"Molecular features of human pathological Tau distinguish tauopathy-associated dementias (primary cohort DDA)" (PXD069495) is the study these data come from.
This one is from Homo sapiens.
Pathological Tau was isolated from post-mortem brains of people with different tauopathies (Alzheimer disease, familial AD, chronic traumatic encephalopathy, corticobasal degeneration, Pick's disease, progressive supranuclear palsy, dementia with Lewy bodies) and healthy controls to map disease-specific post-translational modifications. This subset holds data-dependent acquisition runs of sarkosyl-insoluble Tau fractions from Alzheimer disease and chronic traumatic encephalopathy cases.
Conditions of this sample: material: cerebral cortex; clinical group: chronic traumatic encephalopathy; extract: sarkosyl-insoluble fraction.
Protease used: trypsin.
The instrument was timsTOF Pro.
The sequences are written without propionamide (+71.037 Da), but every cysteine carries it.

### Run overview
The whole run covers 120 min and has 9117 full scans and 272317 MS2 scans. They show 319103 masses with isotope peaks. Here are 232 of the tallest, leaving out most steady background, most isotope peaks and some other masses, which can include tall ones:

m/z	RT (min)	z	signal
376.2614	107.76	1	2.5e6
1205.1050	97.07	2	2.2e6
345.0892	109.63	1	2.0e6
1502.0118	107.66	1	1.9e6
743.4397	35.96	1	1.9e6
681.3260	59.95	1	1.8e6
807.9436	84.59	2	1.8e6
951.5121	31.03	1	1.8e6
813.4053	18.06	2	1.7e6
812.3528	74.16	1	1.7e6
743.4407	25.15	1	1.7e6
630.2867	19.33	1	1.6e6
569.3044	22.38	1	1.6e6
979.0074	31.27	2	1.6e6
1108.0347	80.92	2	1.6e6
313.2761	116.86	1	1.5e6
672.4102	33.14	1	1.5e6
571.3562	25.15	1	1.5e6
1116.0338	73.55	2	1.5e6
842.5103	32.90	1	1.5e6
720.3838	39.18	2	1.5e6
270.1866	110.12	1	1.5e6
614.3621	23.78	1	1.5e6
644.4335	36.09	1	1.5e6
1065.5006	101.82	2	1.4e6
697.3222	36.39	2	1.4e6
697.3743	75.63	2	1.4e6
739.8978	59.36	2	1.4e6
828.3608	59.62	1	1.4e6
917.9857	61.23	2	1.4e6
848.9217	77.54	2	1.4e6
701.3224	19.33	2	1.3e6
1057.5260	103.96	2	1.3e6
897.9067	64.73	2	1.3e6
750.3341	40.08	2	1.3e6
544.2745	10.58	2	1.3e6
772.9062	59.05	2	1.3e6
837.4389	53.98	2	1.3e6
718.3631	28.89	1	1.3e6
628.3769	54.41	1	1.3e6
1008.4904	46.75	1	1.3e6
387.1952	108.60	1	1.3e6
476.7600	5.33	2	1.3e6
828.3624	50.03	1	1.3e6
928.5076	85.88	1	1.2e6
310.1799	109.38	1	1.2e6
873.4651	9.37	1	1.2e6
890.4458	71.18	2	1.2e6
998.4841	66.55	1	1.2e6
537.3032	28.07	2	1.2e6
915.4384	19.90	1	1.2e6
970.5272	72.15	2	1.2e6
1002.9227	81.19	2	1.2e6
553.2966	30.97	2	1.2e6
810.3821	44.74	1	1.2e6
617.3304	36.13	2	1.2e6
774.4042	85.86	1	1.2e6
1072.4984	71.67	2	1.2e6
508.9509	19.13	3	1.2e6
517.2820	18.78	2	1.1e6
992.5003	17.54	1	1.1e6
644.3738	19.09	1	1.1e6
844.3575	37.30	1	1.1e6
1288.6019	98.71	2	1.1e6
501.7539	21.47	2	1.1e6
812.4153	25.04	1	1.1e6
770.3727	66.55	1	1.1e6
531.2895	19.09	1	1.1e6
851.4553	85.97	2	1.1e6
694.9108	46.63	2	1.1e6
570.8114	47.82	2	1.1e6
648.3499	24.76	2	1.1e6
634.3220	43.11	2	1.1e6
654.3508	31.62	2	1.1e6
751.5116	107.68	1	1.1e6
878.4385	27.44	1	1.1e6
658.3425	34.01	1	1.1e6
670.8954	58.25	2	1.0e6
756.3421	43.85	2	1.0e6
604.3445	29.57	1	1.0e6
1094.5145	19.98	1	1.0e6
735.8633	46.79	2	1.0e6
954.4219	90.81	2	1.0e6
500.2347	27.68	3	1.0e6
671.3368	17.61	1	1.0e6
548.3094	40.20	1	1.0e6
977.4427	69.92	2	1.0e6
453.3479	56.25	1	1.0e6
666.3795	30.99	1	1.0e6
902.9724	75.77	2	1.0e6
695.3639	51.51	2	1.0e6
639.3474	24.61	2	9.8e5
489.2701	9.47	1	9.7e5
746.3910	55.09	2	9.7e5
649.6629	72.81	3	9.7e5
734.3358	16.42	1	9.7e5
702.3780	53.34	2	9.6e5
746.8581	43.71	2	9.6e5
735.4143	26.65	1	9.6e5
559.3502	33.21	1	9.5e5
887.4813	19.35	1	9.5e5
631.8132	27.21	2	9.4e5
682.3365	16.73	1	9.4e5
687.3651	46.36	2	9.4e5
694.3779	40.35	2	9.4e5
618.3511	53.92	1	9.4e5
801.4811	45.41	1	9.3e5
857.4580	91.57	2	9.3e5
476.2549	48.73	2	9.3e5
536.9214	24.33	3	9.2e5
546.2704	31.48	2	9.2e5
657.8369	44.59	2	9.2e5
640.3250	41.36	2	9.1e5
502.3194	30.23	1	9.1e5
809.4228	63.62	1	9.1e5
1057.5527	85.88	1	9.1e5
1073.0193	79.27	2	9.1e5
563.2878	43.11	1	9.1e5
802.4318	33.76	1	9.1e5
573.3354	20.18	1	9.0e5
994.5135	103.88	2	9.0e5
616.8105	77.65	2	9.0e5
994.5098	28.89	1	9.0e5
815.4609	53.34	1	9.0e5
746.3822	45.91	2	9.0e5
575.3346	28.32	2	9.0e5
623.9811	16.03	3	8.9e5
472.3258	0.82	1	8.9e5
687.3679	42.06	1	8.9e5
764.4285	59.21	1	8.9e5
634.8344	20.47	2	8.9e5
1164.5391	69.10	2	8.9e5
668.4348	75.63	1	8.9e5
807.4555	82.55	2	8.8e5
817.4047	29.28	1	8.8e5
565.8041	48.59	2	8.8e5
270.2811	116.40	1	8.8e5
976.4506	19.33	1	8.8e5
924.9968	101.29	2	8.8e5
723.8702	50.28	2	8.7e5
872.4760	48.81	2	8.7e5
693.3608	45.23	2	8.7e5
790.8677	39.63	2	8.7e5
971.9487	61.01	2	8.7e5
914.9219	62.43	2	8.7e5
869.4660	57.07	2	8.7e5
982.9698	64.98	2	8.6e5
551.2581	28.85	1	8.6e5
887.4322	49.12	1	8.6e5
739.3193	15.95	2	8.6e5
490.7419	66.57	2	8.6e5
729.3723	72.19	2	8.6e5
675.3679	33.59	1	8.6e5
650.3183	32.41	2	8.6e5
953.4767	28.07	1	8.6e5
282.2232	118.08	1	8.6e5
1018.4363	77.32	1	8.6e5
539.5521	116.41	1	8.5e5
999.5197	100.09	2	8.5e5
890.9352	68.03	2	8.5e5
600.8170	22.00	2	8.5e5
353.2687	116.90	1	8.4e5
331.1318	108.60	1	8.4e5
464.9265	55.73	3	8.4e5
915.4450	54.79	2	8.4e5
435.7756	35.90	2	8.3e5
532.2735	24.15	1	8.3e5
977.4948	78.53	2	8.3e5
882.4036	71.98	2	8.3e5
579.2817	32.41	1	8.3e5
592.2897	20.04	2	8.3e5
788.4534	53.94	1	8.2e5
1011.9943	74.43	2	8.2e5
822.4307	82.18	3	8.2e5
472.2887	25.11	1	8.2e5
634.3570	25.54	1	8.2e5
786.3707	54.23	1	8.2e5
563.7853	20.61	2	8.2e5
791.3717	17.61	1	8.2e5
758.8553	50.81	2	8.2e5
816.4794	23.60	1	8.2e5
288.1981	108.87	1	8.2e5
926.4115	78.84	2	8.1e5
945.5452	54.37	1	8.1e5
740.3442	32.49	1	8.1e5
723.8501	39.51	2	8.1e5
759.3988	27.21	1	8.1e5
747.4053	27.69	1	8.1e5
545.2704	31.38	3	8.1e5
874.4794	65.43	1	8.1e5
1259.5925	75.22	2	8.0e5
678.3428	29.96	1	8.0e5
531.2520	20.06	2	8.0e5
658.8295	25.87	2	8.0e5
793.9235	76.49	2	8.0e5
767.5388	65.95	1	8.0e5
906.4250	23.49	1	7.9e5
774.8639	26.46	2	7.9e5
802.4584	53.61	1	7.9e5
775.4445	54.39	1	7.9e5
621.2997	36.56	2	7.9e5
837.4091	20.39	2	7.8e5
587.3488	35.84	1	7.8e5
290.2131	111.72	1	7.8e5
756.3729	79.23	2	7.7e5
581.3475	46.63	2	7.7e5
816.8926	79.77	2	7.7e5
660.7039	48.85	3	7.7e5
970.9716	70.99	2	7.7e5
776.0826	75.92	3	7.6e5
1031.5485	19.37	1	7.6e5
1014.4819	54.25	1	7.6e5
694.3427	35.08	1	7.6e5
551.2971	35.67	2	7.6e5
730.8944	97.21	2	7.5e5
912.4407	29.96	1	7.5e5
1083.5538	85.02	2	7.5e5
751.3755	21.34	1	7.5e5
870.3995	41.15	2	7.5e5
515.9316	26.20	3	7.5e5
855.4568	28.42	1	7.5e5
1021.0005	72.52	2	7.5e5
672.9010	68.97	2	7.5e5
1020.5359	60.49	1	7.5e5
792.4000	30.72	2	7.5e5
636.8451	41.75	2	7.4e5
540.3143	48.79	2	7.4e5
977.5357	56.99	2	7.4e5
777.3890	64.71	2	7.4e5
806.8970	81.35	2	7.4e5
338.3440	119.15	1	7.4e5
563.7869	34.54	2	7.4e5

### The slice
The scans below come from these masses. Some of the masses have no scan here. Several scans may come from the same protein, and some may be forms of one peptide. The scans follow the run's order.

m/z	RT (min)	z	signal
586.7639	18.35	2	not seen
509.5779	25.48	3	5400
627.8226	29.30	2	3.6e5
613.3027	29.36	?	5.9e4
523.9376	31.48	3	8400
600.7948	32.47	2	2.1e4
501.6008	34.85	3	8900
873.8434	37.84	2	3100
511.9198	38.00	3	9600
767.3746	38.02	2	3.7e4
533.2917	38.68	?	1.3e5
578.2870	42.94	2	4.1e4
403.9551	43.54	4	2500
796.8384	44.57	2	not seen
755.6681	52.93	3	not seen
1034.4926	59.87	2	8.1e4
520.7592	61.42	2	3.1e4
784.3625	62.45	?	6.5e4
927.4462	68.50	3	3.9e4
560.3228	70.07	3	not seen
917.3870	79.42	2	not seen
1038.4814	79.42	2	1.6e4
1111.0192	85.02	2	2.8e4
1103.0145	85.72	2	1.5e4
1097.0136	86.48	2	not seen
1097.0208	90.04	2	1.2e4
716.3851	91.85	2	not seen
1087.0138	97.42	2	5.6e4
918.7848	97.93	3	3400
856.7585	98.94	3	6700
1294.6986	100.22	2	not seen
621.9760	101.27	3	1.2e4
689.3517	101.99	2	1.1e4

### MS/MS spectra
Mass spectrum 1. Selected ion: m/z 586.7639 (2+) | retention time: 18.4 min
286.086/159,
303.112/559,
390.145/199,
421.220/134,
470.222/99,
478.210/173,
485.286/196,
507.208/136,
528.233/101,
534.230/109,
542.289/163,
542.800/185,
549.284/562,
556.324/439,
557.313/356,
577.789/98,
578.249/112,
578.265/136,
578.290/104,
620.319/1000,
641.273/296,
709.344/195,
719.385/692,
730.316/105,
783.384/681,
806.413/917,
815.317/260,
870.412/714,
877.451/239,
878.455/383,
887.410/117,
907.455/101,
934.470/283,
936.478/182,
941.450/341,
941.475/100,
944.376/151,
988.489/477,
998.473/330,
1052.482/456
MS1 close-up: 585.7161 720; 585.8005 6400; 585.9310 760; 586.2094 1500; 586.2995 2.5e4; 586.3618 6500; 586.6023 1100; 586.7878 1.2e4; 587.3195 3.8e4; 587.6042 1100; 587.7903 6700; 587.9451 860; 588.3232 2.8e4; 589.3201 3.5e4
Peak assignments: y3 +VM[+15.9949]R = 421.22, y4 +Q = 549.28, y5 +A = 620.32, y6 +Y = 783.38, y7 +S = 870.41, y8 +A = 941.45, y9 +G = 998.47, b3 +CGA = 303.11, b4 +S = 390.15, y4-CH4SO = 485.29, y5-CH4SO = 556.32, y6-CH4SO = 719.39, y7-CH4SO = 806.41, y8-CH4SO = 877.45, y9-CH4SO = 934.47, p-NH3++ = 578.25
Rank 1: CGASYAQVM[+15.9949]R
Confidence: 99%
From: Thioredoxin reductase 2, mitochondrial (TXNRD2, Q9NNW7)

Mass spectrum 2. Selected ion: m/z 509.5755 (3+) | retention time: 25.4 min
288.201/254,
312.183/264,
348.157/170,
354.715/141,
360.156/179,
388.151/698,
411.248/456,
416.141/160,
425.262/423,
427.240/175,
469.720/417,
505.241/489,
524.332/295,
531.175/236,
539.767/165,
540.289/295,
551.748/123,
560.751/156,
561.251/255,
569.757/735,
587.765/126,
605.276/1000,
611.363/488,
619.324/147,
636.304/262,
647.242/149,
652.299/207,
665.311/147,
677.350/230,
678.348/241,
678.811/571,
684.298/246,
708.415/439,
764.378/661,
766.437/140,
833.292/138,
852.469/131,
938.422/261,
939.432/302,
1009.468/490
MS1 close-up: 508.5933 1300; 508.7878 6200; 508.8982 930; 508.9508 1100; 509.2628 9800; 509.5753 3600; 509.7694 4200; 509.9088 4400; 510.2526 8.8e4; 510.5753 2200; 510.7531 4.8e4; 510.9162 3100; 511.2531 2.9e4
Peak assignments: y2 +LR = 288.20, y3 +H = 425.26, y4 +D = 540.29, y5 +H = 677.35, y6 +S = 764.38, y7 +C = 938.42, y7++ = 469.72, y8 +A = 1009.47, y8++ = 505.24, y9++ +E = 569.76, y10++ +A = 605.28, y11++ +F = 678.81, y9-H2O++ = 560.75, y9-NH3++ = 561.25, FAE internal = 348.16, y7 iso1 = 939.43
Rank 1: AVFAEACSHDHLR
Confidence: 99%
From: Autophagy-related protein 2 homolog B (ATG2B, Q96BY7)

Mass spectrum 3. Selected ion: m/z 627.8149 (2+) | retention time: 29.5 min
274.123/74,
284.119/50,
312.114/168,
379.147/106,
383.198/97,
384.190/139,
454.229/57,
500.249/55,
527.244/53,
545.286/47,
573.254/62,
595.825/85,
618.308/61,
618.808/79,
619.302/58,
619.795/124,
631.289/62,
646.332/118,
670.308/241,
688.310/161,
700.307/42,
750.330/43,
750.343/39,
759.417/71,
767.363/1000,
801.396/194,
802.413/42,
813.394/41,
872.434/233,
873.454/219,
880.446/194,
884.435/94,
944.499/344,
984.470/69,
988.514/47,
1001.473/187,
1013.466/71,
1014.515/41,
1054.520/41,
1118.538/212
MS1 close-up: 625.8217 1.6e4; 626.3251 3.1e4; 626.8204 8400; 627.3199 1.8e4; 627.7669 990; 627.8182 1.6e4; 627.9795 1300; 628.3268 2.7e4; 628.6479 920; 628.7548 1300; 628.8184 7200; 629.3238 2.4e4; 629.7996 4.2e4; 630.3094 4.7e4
Peak assignments: y8 = 801.40, y9 +A = 872.43, y10 +E = 1001.47, b4 = 383.20, p-H2O++ = 618.81, p-NH3++ = 619.30
Rank 1: GVPEASGPQNNGK
Confidence: 90%
From: Protein SSX5 (SSX5, O60225)

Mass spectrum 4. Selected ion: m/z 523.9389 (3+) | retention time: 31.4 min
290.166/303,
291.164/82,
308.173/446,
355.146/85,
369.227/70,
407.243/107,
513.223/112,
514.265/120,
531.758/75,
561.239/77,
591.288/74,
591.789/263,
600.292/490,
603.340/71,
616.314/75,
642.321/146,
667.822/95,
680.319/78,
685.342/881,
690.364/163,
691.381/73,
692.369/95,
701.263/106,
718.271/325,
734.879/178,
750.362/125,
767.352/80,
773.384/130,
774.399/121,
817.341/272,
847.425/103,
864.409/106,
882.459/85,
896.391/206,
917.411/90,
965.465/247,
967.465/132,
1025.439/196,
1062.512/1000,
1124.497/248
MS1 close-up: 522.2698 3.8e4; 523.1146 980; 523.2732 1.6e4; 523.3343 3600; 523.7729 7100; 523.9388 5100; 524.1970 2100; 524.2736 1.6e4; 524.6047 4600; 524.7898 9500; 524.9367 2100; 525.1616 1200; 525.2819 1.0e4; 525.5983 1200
Peak assignments: y5 = 603.34, y6 +S = 690.36, y7 +C = 864.41, y8 +T = 965.47, y9 +P = 1062.51, y9++ = 531.76, y10++ +H = 600.29, y12++ +GI = 685.34, y13++ +V = 734.88, b9 = 967.47, y10-H2O++ = 591.29, GIH internal = 308.17, VGIH internal = 407.24, PTCSEE internal = 718.27
Rank 1: TVGIHPTCSEEVVK
Confidence: 99%
From: Thioredoxin reductase 2, mitochondrial (TXNRD2, Q9NNW7)

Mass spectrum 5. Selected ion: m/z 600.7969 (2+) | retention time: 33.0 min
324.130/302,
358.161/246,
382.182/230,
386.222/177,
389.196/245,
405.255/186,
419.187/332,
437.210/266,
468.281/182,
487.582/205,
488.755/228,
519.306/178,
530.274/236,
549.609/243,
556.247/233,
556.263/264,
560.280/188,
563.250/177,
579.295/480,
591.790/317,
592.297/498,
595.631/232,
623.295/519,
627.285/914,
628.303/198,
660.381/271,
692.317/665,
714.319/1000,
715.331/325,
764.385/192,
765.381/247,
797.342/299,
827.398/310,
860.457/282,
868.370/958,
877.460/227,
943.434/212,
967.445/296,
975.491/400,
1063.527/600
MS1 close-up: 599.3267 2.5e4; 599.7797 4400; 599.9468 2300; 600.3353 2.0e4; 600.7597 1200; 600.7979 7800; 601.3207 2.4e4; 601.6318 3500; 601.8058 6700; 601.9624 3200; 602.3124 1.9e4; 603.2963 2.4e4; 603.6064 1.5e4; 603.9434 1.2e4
Peak assignments: y6 = 764.39, y7 +L = 877.46, y9 +GE = 1063.53, b3 +HGE = 324.13, b4 +L = 437.21, b5 +W = 623.30, b6 +C = 797.34, b7 +A = 868.37, b8 +V = 967.45, y5-H2O = 560.28, p-H2O++ = 591.79
Rank 1: HGELWCAVSK
Confidence: 99%
From: Pre-mRNA-processing factor 6 (PRPF6, O94906)

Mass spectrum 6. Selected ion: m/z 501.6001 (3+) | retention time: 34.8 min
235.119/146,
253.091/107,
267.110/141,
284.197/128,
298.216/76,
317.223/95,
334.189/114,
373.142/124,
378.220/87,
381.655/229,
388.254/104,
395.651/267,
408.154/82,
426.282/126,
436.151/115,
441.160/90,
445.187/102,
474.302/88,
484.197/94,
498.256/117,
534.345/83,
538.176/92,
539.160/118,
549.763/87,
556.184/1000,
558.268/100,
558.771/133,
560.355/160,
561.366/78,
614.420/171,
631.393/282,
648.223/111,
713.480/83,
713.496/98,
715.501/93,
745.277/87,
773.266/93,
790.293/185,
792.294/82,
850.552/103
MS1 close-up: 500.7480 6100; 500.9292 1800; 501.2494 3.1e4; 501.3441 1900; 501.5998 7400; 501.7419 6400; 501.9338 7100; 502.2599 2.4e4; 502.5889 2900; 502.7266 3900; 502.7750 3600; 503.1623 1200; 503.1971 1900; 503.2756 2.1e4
Peak assignments: y3 +VAK = 317.22, y4 +A = 388.25, y6 +LL = 614.42, y7 +V = 713.50, y8 +H = 850.55, y9++ +P = 474.30, b3 +CEH = 441.16, b4 +D = 556.18, b6 +PH = 790.29, b6++ = 395.65, b7++ +V = 445.19, b9++ +LL = 558.27, b4-H2O = 538.18, PH internal = 235.12, HD internal = 253.09, EH internal = 267.11, LAV internal = 284.20, PHV internal = 334.19, PHVLL internal = 560.36, PHVLLA internal = 631.39, b9++ iso1 = 558.77
Rank 1: CEHDPHVLLAVAK
Confidence: 99%
From: Pre-mRNA-processing factor 6 (PRPF6, O94906)

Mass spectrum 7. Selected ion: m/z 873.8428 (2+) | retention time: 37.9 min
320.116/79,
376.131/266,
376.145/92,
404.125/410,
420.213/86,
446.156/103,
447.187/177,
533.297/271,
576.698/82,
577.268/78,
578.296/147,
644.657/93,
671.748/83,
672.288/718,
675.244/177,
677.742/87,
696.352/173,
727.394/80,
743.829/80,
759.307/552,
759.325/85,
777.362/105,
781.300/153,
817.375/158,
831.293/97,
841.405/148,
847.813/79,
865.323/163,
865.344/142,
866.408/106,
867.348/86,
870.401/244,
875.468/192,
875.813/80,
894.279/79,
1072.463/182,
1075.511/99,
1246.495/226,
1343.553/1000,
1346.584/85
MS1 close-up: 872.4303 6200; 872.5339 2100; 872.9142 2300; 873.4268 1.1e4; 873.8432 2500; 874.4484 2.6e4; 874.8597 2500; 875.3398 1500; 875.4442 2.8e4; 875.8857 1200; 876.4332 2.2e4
Peak assignments: y4 = 420.21, y5 +L = 533.30, y6 +Y = 696.35, y7 +C = 870.40, y9 +SD = 1072.46, y10 +C = 1246.50, y11 +P = 1343.55, y11++ = 672.29, y12++ +C = 759.31, b3 +DNC = 404.13, a3 = 376.13, p-NH3++ = 865.32, CPC internal = 446.16
Rank 1: DNCPCSDCYLDSAK
Confidence: 99%
From: Gamma-butyrobetaine dioxygenase (BBOX1, O75936)

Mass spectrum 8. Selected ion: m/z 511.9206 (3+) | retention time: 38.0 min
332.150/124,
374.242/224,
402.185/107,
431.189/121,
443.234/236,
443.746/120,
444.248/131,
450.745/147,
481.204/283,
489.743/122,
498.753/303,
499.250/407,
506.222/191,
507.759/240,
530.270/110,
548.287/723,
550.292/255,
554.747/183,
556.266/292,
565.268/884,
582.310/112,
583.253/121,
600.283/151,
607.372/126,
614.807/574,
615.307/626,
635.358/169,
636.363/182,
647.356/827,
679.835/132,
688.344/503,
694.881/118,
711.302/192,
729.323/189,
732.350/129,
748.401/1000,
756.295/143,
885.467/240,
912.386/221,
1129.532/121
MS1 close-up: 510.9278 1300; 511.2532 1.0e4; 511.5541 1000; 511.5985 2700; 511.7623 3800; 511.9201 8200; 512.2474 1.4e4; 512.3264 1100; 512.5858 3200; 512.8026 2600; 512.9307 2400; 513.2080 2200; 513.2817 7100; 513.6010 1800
Peak assignments: y4 = 374.24, y5 +C = 548.29, y6 +V = 647.36, y7 +T = 748.40, y8 +H = 885.47, y8++ = 443.23, y9++ +E = 507.76, y10 +D = 1129.53, y10++ = 565.27, y11++ +V = 614.81, y12++ +F = 688.34, y9-H2O++ = 498.75, y9-NH3++ = 499.25, y10-H2O++ = 556.27, y12-NH3++ = 679.84, VDEH internal = 481.20, y11++ iso1 = 615.31
Rank 1: ASFVDEHTVCGVAK
Confidence: 99%
From: Thioredoxin reductase 2, mitochondrial (TXNRD2, Q9NNW7)

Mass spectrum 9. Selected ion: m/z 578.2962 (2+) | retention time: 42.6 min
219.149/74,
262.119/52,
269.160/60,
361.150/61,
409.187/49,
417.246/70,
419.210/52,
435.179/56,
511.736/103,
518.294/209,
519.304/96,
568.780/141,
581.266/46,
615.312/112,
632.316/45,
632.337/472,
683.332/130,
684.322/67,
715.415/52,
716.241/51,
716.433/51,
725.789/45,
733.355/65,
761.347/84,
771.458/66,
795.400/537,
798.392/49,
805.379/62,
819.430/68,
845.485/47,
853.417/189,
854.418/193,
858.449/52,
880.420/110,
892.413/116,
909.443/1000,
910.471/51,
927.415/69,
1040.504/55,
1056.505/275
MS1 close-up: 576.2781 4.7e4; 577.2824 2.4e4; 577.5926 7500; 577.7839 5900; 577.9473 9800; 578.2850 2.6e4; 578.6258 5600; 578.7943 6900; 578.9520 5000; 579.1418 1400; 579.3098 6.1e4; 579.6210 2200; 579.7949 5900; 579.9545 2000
Peak assignments: y3 +LER = 417.25, y4 +T = 518.29, y5 +N = 632.34, y6 +Y = 795.40, y7 +N = 909.44, y8 +F = 1056.51, y5-NH3 = 615.31, y7-NH3 = 892.41, a2 = 219.15, FN internal = 262.12
Rank 1: VFNYNTLER
Confidence: 99%
From: Coatomer subunit beta' (COPB2, P35606)

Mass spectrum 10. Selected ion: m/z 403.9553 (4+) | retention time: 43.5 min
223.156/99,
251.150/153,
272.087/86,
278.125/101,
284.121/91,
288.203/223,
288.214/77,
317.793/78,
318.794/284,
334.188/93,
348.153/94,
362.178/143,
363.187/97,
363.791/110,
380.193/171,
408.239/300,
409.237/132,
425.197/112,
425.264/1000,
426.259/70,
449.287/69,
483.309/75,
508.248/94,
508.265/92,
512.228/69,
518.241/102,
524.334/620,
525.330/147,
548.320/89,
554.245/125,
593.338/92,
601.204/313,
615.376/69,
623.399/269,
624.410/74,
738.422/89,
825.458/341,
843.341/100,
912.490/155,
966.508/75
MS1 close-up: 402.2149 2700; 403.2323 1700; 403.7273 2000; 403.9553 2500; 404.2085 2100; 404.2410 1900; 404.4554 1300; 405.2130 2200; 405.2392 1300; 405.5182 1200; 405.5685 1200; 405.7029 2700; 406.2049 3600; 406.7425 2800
Peak assignments: y2 +IR = 288.20, y3 +H = 425.26, y4 +V = 524.33, y5 +V = 623.40, y6 +D = 738.42, y7 +S = 825.46, y8 +S = 912.49, y3-NH3 = 408.24, LH-CO internal = 223.16, LH internal = 251.15, ELH internal = 380.19, LHC internal = 425.20, VVHI internal = 449.29, LHCS internal = 512.23
Rank 1: FELHCSSDVVHIR
Confidence: 99%
From: Autophagy-related protein 2 homolog B (ATG2B, Q96BY7)

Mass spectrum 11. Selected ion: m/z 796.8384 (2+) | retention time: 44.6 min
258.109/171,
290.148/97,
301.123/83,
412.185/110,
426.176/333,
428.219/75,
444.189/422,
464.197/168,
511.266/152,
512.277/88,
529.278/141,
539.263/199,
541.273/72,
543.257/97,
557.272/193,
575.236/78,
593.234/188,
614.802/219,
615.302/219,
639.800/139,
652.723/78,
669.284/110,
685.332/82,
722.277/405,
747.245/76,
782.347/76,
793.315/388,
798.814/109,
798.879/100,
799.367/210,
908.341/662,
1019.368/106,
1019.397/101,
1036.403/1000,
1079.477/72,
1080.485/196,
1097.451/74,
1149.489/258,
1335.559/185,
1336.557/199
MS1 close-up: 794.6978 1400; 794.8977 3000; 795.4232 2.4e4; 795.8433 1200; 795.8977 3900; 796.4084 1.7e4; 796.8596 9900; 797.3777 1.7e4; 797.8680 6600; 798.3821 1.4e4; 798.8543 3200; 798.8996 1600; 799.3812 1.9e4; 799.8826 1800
Peak assignments: y2 +DR = 290.15, y3 +C = 464.20, y4 +E = 593.23, y5 +E = 722.28, y6 +A = 793.32, y7 +D = 908.34, y8 +Q = 1036.40, y9 +I = 1149.49, y10 +W = 1335.56, b2 +EQ = 258.11, b3 +W = 444.19, b4 +I = 557.27, b5 +Q = 685.33, y8-NH3 = 1019.37, b3-H2O = 426.18, b4-H2O = 539.26, b6-H2O = 782.35, a4 = 529.28, WIQD internal = 543.26, y10 iso1 = 1336.56
Rank 1: EQWIQDAEECDR
Confidence: 99%
From: Pre-mRNA-processing factor 6 (PRPF6, O94906)

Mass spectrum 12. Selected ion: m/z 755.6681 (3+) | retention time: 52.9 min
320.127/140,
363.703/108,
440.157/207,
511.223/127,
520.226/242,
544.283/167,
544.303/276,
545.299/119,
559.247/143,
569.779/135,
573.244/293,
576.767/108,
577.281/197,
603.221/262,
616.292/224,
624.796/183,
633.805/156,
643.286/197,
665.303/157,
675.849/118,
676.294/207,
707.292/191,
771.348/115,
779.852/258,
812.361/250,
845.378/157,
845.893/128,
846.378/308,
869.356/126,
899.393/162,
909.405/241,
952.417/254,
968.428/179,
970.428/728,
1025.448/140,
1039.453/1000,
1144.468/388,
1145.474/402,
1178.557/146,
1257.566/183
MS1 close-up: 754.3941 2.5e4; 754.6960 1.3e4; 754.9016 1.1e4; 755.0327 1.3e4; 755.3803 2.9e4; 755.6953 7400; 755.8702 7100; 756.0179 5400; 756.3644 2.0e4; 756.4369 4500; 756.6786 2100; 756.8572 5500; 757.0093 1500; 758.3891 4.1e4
Peak assignments: y9 = 1025.45, y10++ +I = 569.78, y14++ = 779.85, y15++ +M = 845.38, y16++ +Q = 909.41, b3 +GFD = 320.13, b6 +QQM = 707.29, y14-NH3++ = 771.35
Rank 1: GFDQQMSSM[+15.9949]VIEHMASHGTR
Confidence: 75%
Other contenders: GFDQQM[+15.9949]SSMVIEHMASHGTR (prob. 5%); GFDQQMSSMVIEHM[+15.9949]ASHGTR (prob. 5%)
Localization is not certain.
From: Thioredoxin reductase 2, mitochondrial (TXNRD2, Q9NNW7)

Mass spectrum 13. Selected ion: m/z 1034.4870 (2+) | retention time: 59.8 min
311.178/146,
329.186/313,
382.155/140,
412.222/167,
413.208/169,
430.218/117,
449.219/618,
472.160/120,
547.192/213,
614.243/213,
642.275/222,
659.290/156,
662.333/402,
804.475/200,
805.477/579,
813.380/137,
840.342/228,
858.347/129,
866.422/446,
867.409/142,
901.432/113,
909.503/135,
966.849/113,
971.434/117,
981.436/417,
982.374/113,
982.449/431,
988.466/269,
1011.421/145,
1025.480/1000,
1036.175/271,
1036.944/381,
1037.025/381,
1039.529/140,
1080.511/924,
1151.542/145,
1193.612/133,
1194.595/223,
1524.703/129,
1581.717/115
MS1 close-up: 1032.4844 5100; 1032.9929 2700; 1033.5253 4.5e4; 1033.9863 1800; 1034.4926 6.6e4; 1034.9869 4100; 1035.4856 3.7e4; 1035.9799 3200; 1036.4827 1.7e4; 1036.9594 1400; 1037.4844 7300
Peak assignments: y3 +CQK = 449.22, y5 +NV = 662.33, y7 +GF = 866.42, y8 +D = 981.44, y9 +V = 1080.51, y10 +I = 1193.61, y13 +DSE = 1524.70, y14 +G = 1581.72, b3 +QTV = 329.19, b7 = 659.29, b10 +SEI = 988.47, b3-H2O = 311.18, b4-H2O = 412.22, b4-NH3 = 413.21, b7-NH3 = 642.28, b9-NH3 = 858.35, b10-NH3 = 971.43, p-H2O++ = 1025.48
Rank 1: QTVTGGDSEIVDGFNVCQK
Confidence: 99%
From: Gamma-butyrobetaine dioxygenase (BBOX1, O75936)

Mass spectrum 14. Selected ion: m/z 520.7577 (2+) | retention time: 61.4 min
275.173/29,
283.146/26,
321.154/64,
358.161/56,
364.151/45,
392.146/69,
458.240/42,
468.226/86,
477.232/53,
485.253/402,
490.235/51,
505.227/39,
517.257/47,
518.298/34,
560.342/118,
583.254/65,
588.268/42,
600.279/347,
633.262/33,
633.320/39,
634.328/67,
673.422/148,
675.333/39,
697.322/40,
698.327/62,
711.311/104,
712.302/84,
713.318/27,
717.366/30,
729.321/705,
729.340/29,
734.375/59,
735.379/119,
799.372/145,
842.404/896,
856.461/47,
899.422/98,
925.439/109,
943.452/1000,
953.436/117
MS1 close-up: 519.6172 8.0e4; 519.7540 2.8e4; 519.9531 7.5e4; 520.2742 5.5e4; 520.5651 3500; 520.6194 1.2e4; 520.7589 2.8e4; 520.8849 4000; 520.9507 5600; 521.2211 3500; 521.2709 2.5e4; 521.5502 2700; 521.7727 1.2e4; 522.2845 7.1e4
Peak assignments: y3 +FYR = 485.25, y4 +D = 600.28, y5 +E = 729.32, y6 +I = 842.40, y7 +T = 943.45, y2-NH3 = 321.15, y3-NH3 = 468.23, y4-NH3 = 583.25, y5-H2O = 711.31, y7-H2O = 925.44, IED internal = 358.16, EDF internal = 392.15, IEDF internal = 505.23
Rank 1: PTIEDFYR
Confidence: 99%
From: Ras-related protein Rap-2a (RAP2A, P10114) (or a close relative)

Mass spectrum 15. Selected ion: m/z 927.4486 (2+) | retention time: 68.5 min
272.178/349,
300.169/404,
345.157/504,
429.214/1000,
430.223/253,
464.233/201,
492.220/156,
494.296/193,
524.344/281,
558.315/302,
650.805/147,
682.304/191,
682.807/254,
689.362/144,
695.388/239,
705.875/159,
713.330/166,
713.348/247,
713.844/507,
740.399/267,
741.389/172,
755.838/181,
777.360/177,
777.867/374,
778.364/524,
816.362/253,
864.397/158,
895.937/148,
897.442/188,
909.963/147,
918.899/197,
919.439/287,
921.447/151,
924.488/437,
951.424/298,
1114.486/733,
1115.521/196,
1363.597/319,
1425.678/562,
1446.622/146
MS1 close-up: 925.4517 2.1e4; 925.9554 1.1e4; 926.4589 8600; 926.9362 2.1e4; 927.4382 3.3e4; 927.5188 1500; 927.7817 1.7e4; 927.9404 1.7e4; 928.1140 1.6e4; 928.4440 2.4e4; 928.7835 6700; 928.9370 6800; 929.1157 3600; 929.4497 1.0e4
Peak assignments: y7 = 777.36, y8 +S = 864.40, y9 +S = 951.42, y10 +Y = 1114.49, y13 +PTI = 1425.68, y13++ = 713.35, y14++ +E = 777.87, b2 +WL = 300.17, b3 +E = 429.21, b6 +PTI = 740.40, a2 = 272.18, y14++ iso1 = 778.36
Rank 1: WLEPTIYSSEEDGLSK
Confidence: 90%
From: Autophagy-related protein 2 homolog B (ATG2B, Q96BY7)

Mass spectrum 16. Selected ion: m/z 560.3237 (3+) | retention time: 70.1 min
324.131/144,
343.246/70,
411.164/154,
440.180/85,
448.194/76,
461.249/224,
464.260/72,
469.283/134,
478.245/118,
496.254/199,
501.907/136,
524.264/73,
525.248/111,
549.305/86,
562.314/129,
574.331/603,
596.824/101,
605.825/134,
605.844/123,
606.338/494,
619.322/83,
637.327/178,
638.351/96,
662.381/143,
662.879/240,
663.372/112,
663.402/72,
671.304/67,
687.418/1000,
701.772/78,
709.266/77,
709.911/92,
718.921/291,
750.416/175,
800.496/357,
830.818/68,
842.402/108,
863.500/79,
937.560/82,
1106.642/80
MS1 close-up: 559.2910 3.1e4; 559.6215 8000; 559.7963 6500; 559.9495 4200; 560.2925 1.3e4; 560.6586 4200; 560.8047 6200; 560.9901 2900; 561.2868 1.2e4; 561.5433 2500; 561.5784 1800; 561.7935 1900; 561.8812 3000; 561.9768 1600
Peak assignments: y5 = 461.25, y6 +I = 574.33, y7 +I = 687.42, y8 +I = 800.50, y9 +H = 937.56, y9++ = 469.28, y11++ +AD = 562.31, y12++ +S = 605.83, y13++ +L = 662.38, y14++ +L = 718.92, y12-H2O++ = 596.82, y14-H2O++ = 709.91, ADH internal = 324.13, SADH internal = 411.16
Rank 1: EILLSADHIIIATGGR
Confidence: 99%
From: Thioredoxin reductase 2, mitochondrial (TXNRD2, Q9NNW7)

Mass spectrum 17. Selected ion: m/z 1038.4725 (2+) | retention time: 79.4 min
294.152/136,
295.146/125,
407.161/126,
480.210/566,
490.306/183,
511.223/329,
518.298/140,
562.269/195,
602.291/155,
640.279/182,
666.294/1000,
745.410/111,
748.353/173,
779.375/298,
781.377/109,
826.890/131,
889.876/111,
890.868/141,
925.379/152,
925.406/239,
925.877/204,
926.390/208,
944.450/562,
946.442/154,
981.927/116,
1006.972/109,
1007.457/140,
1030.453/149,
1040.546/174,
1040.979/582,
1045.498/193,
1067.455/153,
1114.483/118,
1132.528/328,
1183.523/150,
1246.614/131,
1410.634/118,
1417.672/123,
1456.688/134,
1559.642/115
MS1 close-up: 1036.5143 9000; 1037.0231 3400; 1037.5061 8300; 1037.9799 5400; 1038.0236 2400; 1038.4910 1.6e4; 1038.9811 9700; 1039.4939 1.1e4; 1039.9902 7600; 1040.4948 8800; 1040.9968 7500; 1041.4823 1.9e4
Peak assignments: y2 +M[+15.9949]K = 294.15, y4 +DA = 480.21, y5 +W = 666.29, y6 +I = 779.38, y8 +CN = 1067.46, y14++ = 889.88, y15++ +A = 925.38, y16++ +L = 981.93, b5 = 518.30, b7 +DD = 748.35, b10 +FNC = 1183.52, b12 +NI = 1410.63, y5-CH4SO = 602.29, a5 = 490.31, y15++ iso1 = 925.88
Rank 1: LLAGYDDFNCNIWDAM[+15.9949]K
Confidence: 98%
From: Guanine nucleotide-binding protein G(I)/G(S)/G(T) subunit beta-2 (GNB2, P62879)

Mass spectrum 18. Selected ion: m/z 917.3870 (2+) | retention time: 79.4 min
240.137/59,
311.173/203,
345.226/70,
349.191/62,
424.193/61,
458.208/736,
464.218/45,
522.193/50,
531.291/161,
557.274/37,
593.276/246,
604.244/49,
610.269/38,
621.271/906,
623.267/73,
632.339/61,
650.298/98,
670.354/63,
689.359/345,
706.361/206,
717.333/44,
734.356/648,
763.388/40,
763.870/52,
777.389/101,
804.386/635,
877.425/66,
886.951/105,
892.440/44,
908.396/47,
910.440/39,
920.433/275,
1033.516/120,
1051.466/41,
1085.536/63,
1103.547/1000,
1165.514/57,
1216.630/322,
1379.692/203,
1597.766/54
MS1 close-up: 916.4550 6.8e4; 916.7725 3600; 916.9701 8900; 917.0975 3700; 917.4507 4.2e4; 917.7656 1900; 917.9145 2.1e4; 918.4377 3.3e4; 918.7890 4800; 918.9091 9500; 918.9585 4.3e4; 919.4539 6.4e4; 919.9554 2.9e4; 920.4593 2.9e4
Peak assignments: y3 +AMK = 349.19, y4 +D = 464.22, y5 +W = 650.30, y6 +I = 763.39, y7 +N = 877.43, y8 +C = 1051.47, y9 +N = 1165.51
Rank 1: AGYDDFNCNIWDAMK
Confidence: 90%
From: Guanine nucleotide-binding protein G(I)/G(S)/G(T) subunit beta-2 (GNB2, P62879)

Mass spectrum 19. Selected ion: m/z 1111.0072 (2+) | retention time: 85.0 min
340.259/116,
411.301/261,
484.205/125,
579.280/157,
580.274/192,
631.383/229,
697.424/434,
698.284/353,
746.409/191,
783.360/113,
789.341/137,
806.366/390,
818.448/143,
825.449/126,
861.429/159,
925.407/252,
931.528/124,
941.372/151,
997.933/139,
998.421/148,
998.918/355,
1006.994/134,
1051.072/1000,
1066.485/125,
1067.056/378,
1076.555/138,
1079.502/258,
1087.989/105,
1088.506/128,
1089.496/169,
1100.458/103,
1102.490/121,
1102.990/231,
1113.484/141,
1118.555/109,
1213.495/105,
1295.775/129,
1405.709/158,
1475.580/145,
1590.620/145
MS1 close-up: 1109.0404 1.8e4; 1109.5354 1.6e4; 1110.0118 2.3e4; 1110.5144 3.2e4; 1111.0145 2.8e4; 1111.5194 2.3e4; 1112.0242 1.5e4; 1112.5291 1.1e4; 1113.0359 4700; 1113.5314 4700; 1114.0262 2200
Peak assignments: y5 = 698.28, y7 +NI = 925.41, y9 +NC = 1213.50, y11 +DF = 1475.58, y12 +D = 1590.62, y15++ +AGY = 941.37, y16++ +L = 997.93, b3 +LLL = 340.26, b4 +A = 411.30, b6 +GY = 631.38, b7 +D = 746.41, b8 +D = 861.43, p-NH3++ = 1102.49, p-NH3++ iso1 = 1102.99
Rank 1: LLLAGYDDFNCNIW[+31.9898]DAM[+15.9949]K
Confidence: 85%
From: Guanine nucleotide-binding protein G(I)/G(S)/G(T) subunit beta-2 (GNB2, P62879)

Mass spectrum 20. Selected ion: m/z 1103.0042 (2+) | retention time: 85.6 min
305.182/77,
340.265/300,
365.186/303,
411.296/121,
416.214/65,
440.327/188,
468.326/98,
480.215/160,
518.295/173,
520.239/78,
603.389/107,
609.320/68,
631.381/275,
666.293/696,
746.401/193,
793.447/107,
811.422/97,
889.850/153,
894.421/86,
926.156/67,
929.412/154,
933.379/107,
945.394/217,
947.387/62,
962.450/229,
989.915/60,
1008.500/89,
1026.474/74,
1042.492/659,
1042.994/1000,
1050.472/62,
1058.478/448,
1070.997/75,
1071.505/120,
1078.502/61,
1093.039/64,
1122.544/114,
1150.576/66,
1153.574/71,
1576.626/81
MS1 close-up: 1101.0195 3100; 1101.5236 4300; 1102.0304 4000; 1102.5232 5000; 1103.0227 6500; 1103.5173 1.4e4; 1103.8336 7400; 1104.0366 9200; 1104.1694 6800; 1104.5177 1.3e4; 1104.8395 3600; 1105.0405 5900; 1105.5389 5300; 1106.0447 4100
Peak assignments: -
Rank 1: no confident match

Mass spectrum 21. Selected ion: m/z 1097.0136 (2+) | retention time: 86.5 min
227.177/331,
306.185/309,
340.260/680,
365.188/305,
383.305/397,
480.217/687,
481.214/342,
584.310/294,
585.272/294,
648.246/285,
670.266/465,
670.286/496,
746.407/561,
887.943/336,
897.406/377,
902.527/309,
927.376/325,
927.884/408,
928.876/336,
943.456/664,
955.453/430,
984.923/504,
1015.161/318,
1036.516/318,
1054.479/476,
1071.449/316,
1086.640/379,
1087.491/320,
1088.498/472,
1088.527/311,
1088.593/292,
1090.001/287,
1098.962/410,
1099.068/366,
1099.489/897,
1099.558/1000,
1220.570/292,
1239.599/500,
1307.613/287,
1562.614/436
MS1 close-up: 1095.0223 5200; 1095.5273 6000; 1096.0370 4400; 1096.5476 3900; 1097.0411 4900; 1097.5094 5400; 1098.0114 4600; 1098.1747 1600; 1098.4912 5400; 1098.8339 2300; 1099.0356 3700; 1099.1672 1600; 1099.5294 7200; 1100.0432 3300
Relative to scan 19, this peptide measures about 27.99 Da lighter. Shared peaks include scan 19's b3 and b7. Shifted by that mass, divided by the ion's charge: scan 19's y5 to 670.29, y7 to 897.41, y12 to 1562.61, y15++ to 927.38.
Peak assignments: y3 +AM[+15.9949]K = 365.19, y4 +D = 480.22, y5 +W[+3.9949] = 670.29, y7 +NI = 897.41, y8 +C = 1071.45, y12 = 1562.61, y15++ +AGY = 927.38, b2 +LL = 227.18, b3 +L = 340.26, b7 = 746.41, p-NH3++ = 1088.50, y15++ iso1 = 927.88
Rank 1: LLLAGYDDFNCNIW[+3.9949]DAM[+15.9949]K
Confidence: 90%
From: Guanine nucleotide-binding protein G(I)/G(S)/G(T) subunit beta-2 (GNB2, P62879)

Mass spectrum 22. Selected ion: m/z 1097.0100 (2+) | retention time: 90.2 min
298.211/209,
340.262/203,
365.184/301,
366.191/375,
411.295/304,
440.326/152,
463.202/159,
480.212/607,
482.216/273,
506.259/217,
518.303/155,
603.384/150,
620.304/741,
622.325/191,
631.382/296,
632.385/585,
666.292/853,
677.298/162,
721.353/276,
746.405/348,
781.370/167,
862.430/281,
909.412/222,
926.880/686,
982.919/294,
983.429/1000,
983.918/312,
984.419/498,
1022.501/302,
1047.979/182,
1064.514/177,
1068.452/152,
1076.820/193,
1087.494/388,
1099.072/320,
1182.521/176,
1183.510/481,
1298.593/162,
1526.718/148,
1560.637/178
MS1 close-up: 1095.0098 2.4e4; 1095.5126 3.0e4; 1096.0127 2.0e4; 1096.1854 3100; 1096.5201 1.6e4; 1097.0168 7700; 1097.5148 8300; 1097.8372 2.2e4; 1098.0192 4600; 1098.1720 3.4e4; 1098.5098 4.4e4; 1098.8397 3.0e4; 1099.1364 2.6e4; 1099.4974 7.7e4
Peak assignments: -
Rank 1: no peptide assigned

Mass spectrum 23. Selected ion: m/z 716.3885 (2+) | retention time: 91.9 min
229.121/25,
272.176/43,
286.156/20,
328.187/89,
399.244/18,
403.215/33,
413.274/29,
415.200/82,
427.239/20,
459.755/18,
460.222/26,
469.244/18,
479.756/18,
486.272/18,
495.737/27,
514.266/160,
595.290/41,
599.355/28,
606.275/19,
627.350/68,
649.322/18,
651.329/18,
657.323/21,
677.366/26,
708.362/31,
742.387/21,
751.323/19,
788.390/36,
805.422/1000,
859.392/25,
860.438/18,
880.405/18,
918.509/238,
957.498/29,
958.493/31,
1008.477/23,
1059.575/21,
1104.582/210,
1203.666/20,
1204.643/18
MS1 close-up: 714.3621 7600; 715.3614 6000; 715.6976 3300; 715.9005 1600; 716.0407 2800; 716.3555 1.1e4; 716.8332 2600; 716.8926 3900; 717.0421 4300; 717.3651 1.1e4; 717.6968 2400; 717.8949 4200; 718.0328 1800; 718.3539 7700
Peak assignments: y4 = 595.29, y5 +I = 708.36, y6 +P = 805.42, y6++ = 403.22, y7 +L = 918.51, y7++ = 459.76, y8 +W = 1104.58, y9 +V = 1203.67, b2 +DL = 229.12, b3 +V = 328.19, b4 +W = 514.27, b5 +L = 627.35, y6-NH3 = 788.39, a4 = 486.27, a5 = 599.36, VW internal = 286.16
Rank 1: DLVWLPIEQYR
Confidence: 99%
From: Autophagy-related protein 2 homolog B (ATG2B, Q96BY7)

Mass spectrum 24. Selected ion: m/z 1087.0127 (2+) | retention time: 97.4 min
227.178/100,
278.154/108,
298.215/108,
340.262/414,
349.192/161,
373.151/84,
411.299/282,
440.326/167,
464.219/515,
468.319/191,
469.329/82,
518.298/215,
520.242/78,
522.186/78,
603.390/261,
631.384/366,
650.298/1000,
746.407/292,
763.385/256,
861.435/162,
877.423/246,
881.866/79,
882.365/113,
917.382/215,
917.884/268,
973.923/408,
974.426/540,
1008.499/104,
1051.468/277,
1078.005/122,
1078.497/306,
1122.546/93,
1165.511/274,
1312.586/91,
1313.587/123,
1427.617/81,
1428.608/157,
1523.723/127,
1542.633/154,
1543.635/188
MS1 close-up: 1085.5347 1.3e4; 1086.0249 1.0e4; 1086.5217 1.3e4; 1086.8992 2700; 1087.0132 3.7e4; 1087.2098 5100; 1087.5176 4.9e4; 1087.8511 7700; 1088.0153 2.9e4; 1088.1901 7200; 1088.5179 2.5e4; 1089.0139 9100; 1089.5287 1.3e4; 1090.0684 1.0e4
Relative to scan 18, the neutral mass is about 339.25 Da heavier. Recurring here: scan 18's y3, y4, y5, y6, y7, y8 and y9.
Peak assignments: y2 +MK = 278.15, y3 +A = 349.19, y4 +D = 464.22, y5 +W = 650.30, y6 +I = 763.39, y7 +N = 877.42, y8 +C = 1051.47, y9 +N = 1165.51, y10 +F = 1312.59, y11 +D = 1427.62, y12 +D = 1542.63, y14++ +GY = 881.87, y15++ +A = 917.38, y16++ +L = 973.92, b2 +LL = 227.18, b3 +L = 340.26, b4 +A = 411.30, b5 +G = 468.32, b6 +Y = 631.38, b7 +D = 746.41, b8 +D = 861.44, b9 +F = 1008.50, b10 +N = 1122.55, b13 +CNI = 1523.72, a5 = 440.33, a6 = 603.39, p-H2O++ = 1078.01, p-NH3++ = 1078.50, LLA internal = 298.22, WDA internal = 373.15, y14++ iso1 = 882.37, y15++ iso1 = 917.88, y16++ iso1 = 974.43, y10 iso1 = 1313.59, y12 iso1 = 1543.64
Rank 1: LLLAGYDDFNCNIWDAMK
Confidence: 99%
From: Guanine nucleotide-binding protein G(I)/G(S)/G(T) subunit beta-2 (GNB2, P62879)

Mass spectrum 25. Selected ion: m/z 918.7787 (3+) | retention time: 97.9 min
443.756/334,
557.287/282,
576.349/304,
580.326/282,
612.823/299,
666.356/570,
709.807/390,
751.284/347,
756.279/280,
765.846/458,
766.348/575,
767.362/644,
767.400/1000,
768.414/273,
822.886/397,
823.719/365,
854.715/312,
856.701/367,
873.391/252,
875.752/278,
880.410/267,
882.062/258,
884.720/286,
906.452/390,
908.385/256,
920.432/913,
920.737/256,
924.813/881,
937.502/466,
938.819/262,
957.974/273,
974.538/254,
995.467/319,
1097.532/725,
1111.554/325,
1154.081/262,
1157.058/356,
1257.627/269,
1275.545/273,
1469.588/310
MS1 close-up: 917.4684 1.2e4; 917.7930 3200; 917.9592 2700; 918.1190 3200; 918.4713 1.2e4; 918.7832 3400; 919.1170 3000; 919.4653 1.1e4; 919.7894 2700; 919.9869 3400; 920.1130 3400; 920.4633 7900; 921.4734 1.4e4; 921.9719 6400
Peak assignments: y6 = 666.36, y7 +T = 767.40, y9 +GI = 937.50, y10 +C = 1111.55, y11++ +I = 612.82, b13++ = 765.85, b13++ iso1 = 766.35
Rank 1: ADQELLMYSHDNIICGITSVAFSR
Confidence: 60%
From: Guanine nucleotide-binding protein G(I)/G(S)/G(T) subunit beta-2 (GNB2, P62879), if the peptide is right

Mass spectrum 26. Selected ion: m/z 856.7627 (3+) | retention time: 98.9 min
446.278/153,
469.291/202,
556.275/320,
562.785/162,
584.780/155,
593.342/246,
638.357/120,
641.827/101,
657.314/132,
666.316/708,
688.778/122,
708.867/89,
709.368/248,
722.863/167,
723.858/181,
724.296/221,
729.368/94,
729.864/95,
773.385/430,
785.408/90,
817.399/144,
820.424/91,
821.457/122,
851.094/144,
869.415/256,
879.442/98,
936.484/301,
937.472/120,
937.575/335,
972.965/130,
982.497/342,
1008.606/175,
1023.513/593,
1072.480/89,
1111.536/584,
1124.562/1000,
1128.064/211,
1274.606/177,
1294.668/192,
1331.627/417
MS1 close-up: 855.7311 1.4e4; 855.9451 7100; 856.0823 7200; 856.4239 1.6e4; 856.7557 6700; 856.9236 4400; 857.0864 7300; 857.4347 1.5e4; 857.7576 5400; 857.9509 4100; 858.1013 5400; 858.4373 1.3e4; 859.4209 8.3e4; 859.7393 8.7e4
Peak assignments: y3 +WLK = 446.28, y4 +F = 593.34, y6 +DI = 821.46, y7 +D = 936.48, y8 +S = 1023.51, y9 +T = 1124.56, y9++ = 562.79, y11 +GI = 1294.67, y12++ +Y = 729.37, b8 = 869.42, b9 +L = 982.50, b10 +E = 1111.54, b10++ = 556.28, b11 +Y = 1274.61, b12 +G = 1331.63, b12++ = 666.32, b13++ +I = 722.86, b14++ +T = 773.39, b12-H2O++ = 657.31, y12++ iso1 = 729.86
Rank 1: YPTHIEGALEYGITSDDIFWLK
Confidence: 99%
From: Thioredoxin reductase 2, mitochondrial (TXNRD2, Q9NNW7)

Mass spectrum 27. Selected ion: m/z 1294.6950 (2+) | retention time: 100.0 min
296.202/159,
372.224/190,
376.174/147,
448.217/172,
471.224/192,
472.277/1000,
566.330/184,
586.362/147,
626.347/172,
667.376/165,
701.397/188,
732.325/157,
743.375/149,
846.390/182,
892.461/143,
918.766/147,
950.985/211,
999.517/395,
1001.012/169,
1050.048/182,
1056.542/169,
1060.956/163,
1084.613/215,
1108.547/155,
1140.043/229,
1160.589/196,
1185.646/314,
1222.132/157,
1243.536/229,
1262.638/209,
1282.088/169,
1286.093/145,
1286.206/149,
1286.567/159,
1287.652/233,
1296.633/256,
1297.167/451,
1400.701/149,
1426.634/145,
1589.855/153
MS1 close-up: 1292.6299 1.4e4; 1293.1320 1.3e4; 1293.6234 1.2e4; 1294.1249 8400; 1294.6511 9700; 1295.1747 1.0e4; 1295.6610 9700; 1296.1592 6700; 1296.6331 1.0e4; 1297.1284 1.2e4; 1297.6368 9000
Peak assignments: y4 = 472.28, y12 = 1185.65, y15 +LYQ = 1589.86, b9 = 999.52, y19-NH3++ = 1001.01, b3-H2O = 296.20, b6-NH3 = 667.38, p-NH3++ = 1286.21
Rank 1: LSLEQLSLDLYQGTGSLAQVPLDK
Confidence: 60%
From: Autophagy-related protein 2 homolog B (ATG2B, Q96BY7), if the peptide is right

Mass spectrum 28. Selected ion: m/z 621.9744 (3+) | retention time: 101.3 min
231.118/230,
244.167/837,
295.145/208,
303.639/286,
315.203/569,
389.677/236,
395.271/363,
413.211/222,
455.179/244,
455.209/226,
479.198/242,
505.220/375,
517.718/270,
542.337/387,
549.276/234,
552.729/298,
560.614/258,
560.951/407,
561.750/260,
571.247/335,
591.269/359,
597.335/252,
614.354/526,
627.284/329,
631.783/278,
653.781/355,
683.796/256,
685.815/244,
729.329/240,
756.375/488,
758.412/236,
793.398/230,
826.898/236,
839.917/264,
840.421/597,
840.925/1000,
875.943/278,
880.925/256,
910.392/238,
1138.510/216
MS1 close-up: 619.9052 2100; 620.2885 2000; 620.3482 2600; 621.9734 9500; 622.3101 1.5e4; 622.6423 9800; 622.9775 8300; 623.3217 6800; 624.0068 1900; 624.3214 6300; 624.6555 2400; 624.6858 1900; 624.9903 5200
Peak assignments: -
Rank 1: no reliable match

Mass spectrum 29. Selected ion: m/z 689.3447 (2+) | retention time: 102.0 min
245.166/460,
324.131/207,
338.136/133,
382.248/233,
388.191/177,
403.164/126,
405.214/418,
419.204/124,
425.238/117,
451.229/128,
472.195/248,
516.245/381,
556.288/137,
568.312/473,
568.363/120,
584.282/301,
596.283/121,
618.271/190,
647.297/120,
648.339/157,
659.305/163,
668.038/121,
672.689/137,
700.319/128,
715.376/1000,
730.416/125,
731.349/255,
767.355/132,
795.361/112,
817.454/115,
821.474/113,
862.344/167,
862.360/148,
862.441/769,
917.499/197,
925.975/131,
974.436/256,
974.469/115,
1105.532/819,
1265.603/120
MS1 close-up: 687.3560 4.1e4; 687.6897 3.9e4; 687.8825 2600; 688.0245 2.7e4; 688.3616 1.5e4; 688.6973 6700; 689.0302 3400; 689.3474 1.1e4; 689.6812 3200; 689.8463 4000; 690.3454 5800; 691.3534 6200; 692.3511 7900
Peak assignments: y7 = 715.38, y8 +F = 862.44, b4 = 403.16, b5 +L = 516.25
Rank 1: [+42.0106]-MSAALFSLDGPAR
Confidence: 90%
From: CCAAT/enhancer-binding protein delta (CEBPD, P49716)

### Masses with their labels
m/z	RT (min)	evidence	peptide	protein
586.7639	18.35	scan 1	CGASYAQVM[+15.9949]R	TXNRD2
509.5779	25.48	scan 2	AVFAEACSHDHLR	ATG2B
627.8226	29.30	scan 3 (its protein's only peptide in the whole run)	GVPEASGPQNNGK	SSX5 (rests on one peptide)
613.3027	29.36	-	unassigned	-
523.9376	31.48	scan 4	TVGIHPTCSEEVVK	TXNRD2
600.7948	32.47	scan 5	HGELWCAVSK	PRPF6
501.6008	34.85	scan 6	CEHDPHVLLAVAK	PRPF6
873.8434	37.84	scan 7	DNCPCSDCYLDSAK	BBOX1
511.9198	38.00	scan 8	ASFVDEHTVCGVAK	TXNRD2
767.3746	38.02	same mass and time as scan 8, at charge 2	ASFVDEHTVCGVAK	TXNRD2
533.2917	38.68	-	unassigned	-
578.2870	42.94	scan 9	VFNYNTLER	COPB2
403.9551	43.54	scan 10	FELHCSSDVVHIR	ATG2B
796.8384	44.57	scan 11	EQWIQDAEECDR	PRPF6
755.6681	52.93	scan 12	GFDQQMSSM[+15.9949]VIEHMASHGTR (site uncertain)	TXNRD2
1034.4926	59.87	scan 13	QTVTGGDSEIVDGFNVCQK	BBOX1
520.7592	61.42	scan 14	PTIEDFYR	RAP2A (or a close relative)
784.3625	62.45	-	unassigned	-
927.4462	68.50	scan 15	WLEPTIYSSEEDGLSK	ATG2B
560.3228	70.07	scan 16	EILLSADHIIIATGGR	TXNRD2
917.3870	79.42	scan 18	AGYDDFNCNIWDAMK	GNB2
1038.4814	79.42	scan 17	LLAGYDDFNCNIWDAM[+15.9949]K	GNB2
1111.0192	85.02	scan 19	LLLAGYDDFNCNIW[+31.9898]DAM[+15.9949]K	GNB2
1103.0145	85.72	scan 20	unassigned	-
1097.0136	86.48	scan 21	LLLAGYDDFNCNIW[+3.9949]DAM[+15.9949]K	GNB2
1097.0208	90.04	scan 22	unassigned	-
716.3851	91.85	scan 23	DLVWLPIEQYR	ATG2B
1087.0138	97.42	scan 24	LLLAGYDDFNCNIWDAMK	GNB2
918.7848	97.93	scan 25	ADQELLMYSHDNIICGITSVAFSR (uncertain)	GNB2, if the peptide is right
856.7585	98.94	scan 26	YPTHIEGALEYGITSDDIFWLK	TXNRD2
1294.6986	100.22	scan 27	LSLEQLSLDLYQGTGSLAQVPLDK (uncertain)	ATG2B, if the peptide is right
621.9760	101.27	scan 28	unassigned	-
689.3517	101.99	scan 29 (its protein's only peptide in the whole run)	[+42.0106]-MSAALFSLDGPAR	CEBPD (rests on one peptide)

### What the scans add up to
- Scans 1, 4, 8, 12, 16 and 26: 6 peptides of Thioredoxin reductase 2, mitochondrial (TXNRD2, Q9NNW7). These scans cover residues 159-172, 176-191, 194-215, 255-274 and 483-506 of its 524 residues.
- Scans 2, 10, 15 and 23: 4 peptides of Autophagy-related protein 2 homolog B (ATG2B, Q96BY7). These scans cover residues 565-577, 1142-1157, 1335-1347 and 1906-1916 of its 2078 residues. Scan 27 may belong here too.
- Scans 5, 6 and 11: 3 peptides of Pre-mRNA-processing factor 6 (PRPF6, O94906). These scans cover residues 504-515, 837-849 and 908-917 of its 941 residues.
- Scans 7 and 13: 2 peptides of Gamma-butyrobetaine dioxygenase (BBOX1, O75936). These scans cover residues 36-49 and 222-240 of its 387 residues.
- Scans 17, 18, 19, 21 and 24: 3 peptides of Guanine nucleotide-binding protein G(I)/G(S)/G(T) subunit beta-2 (GNB2, P62879). These scans cover residues 284-301 of its 340 residues. Scan 25 may belong here too.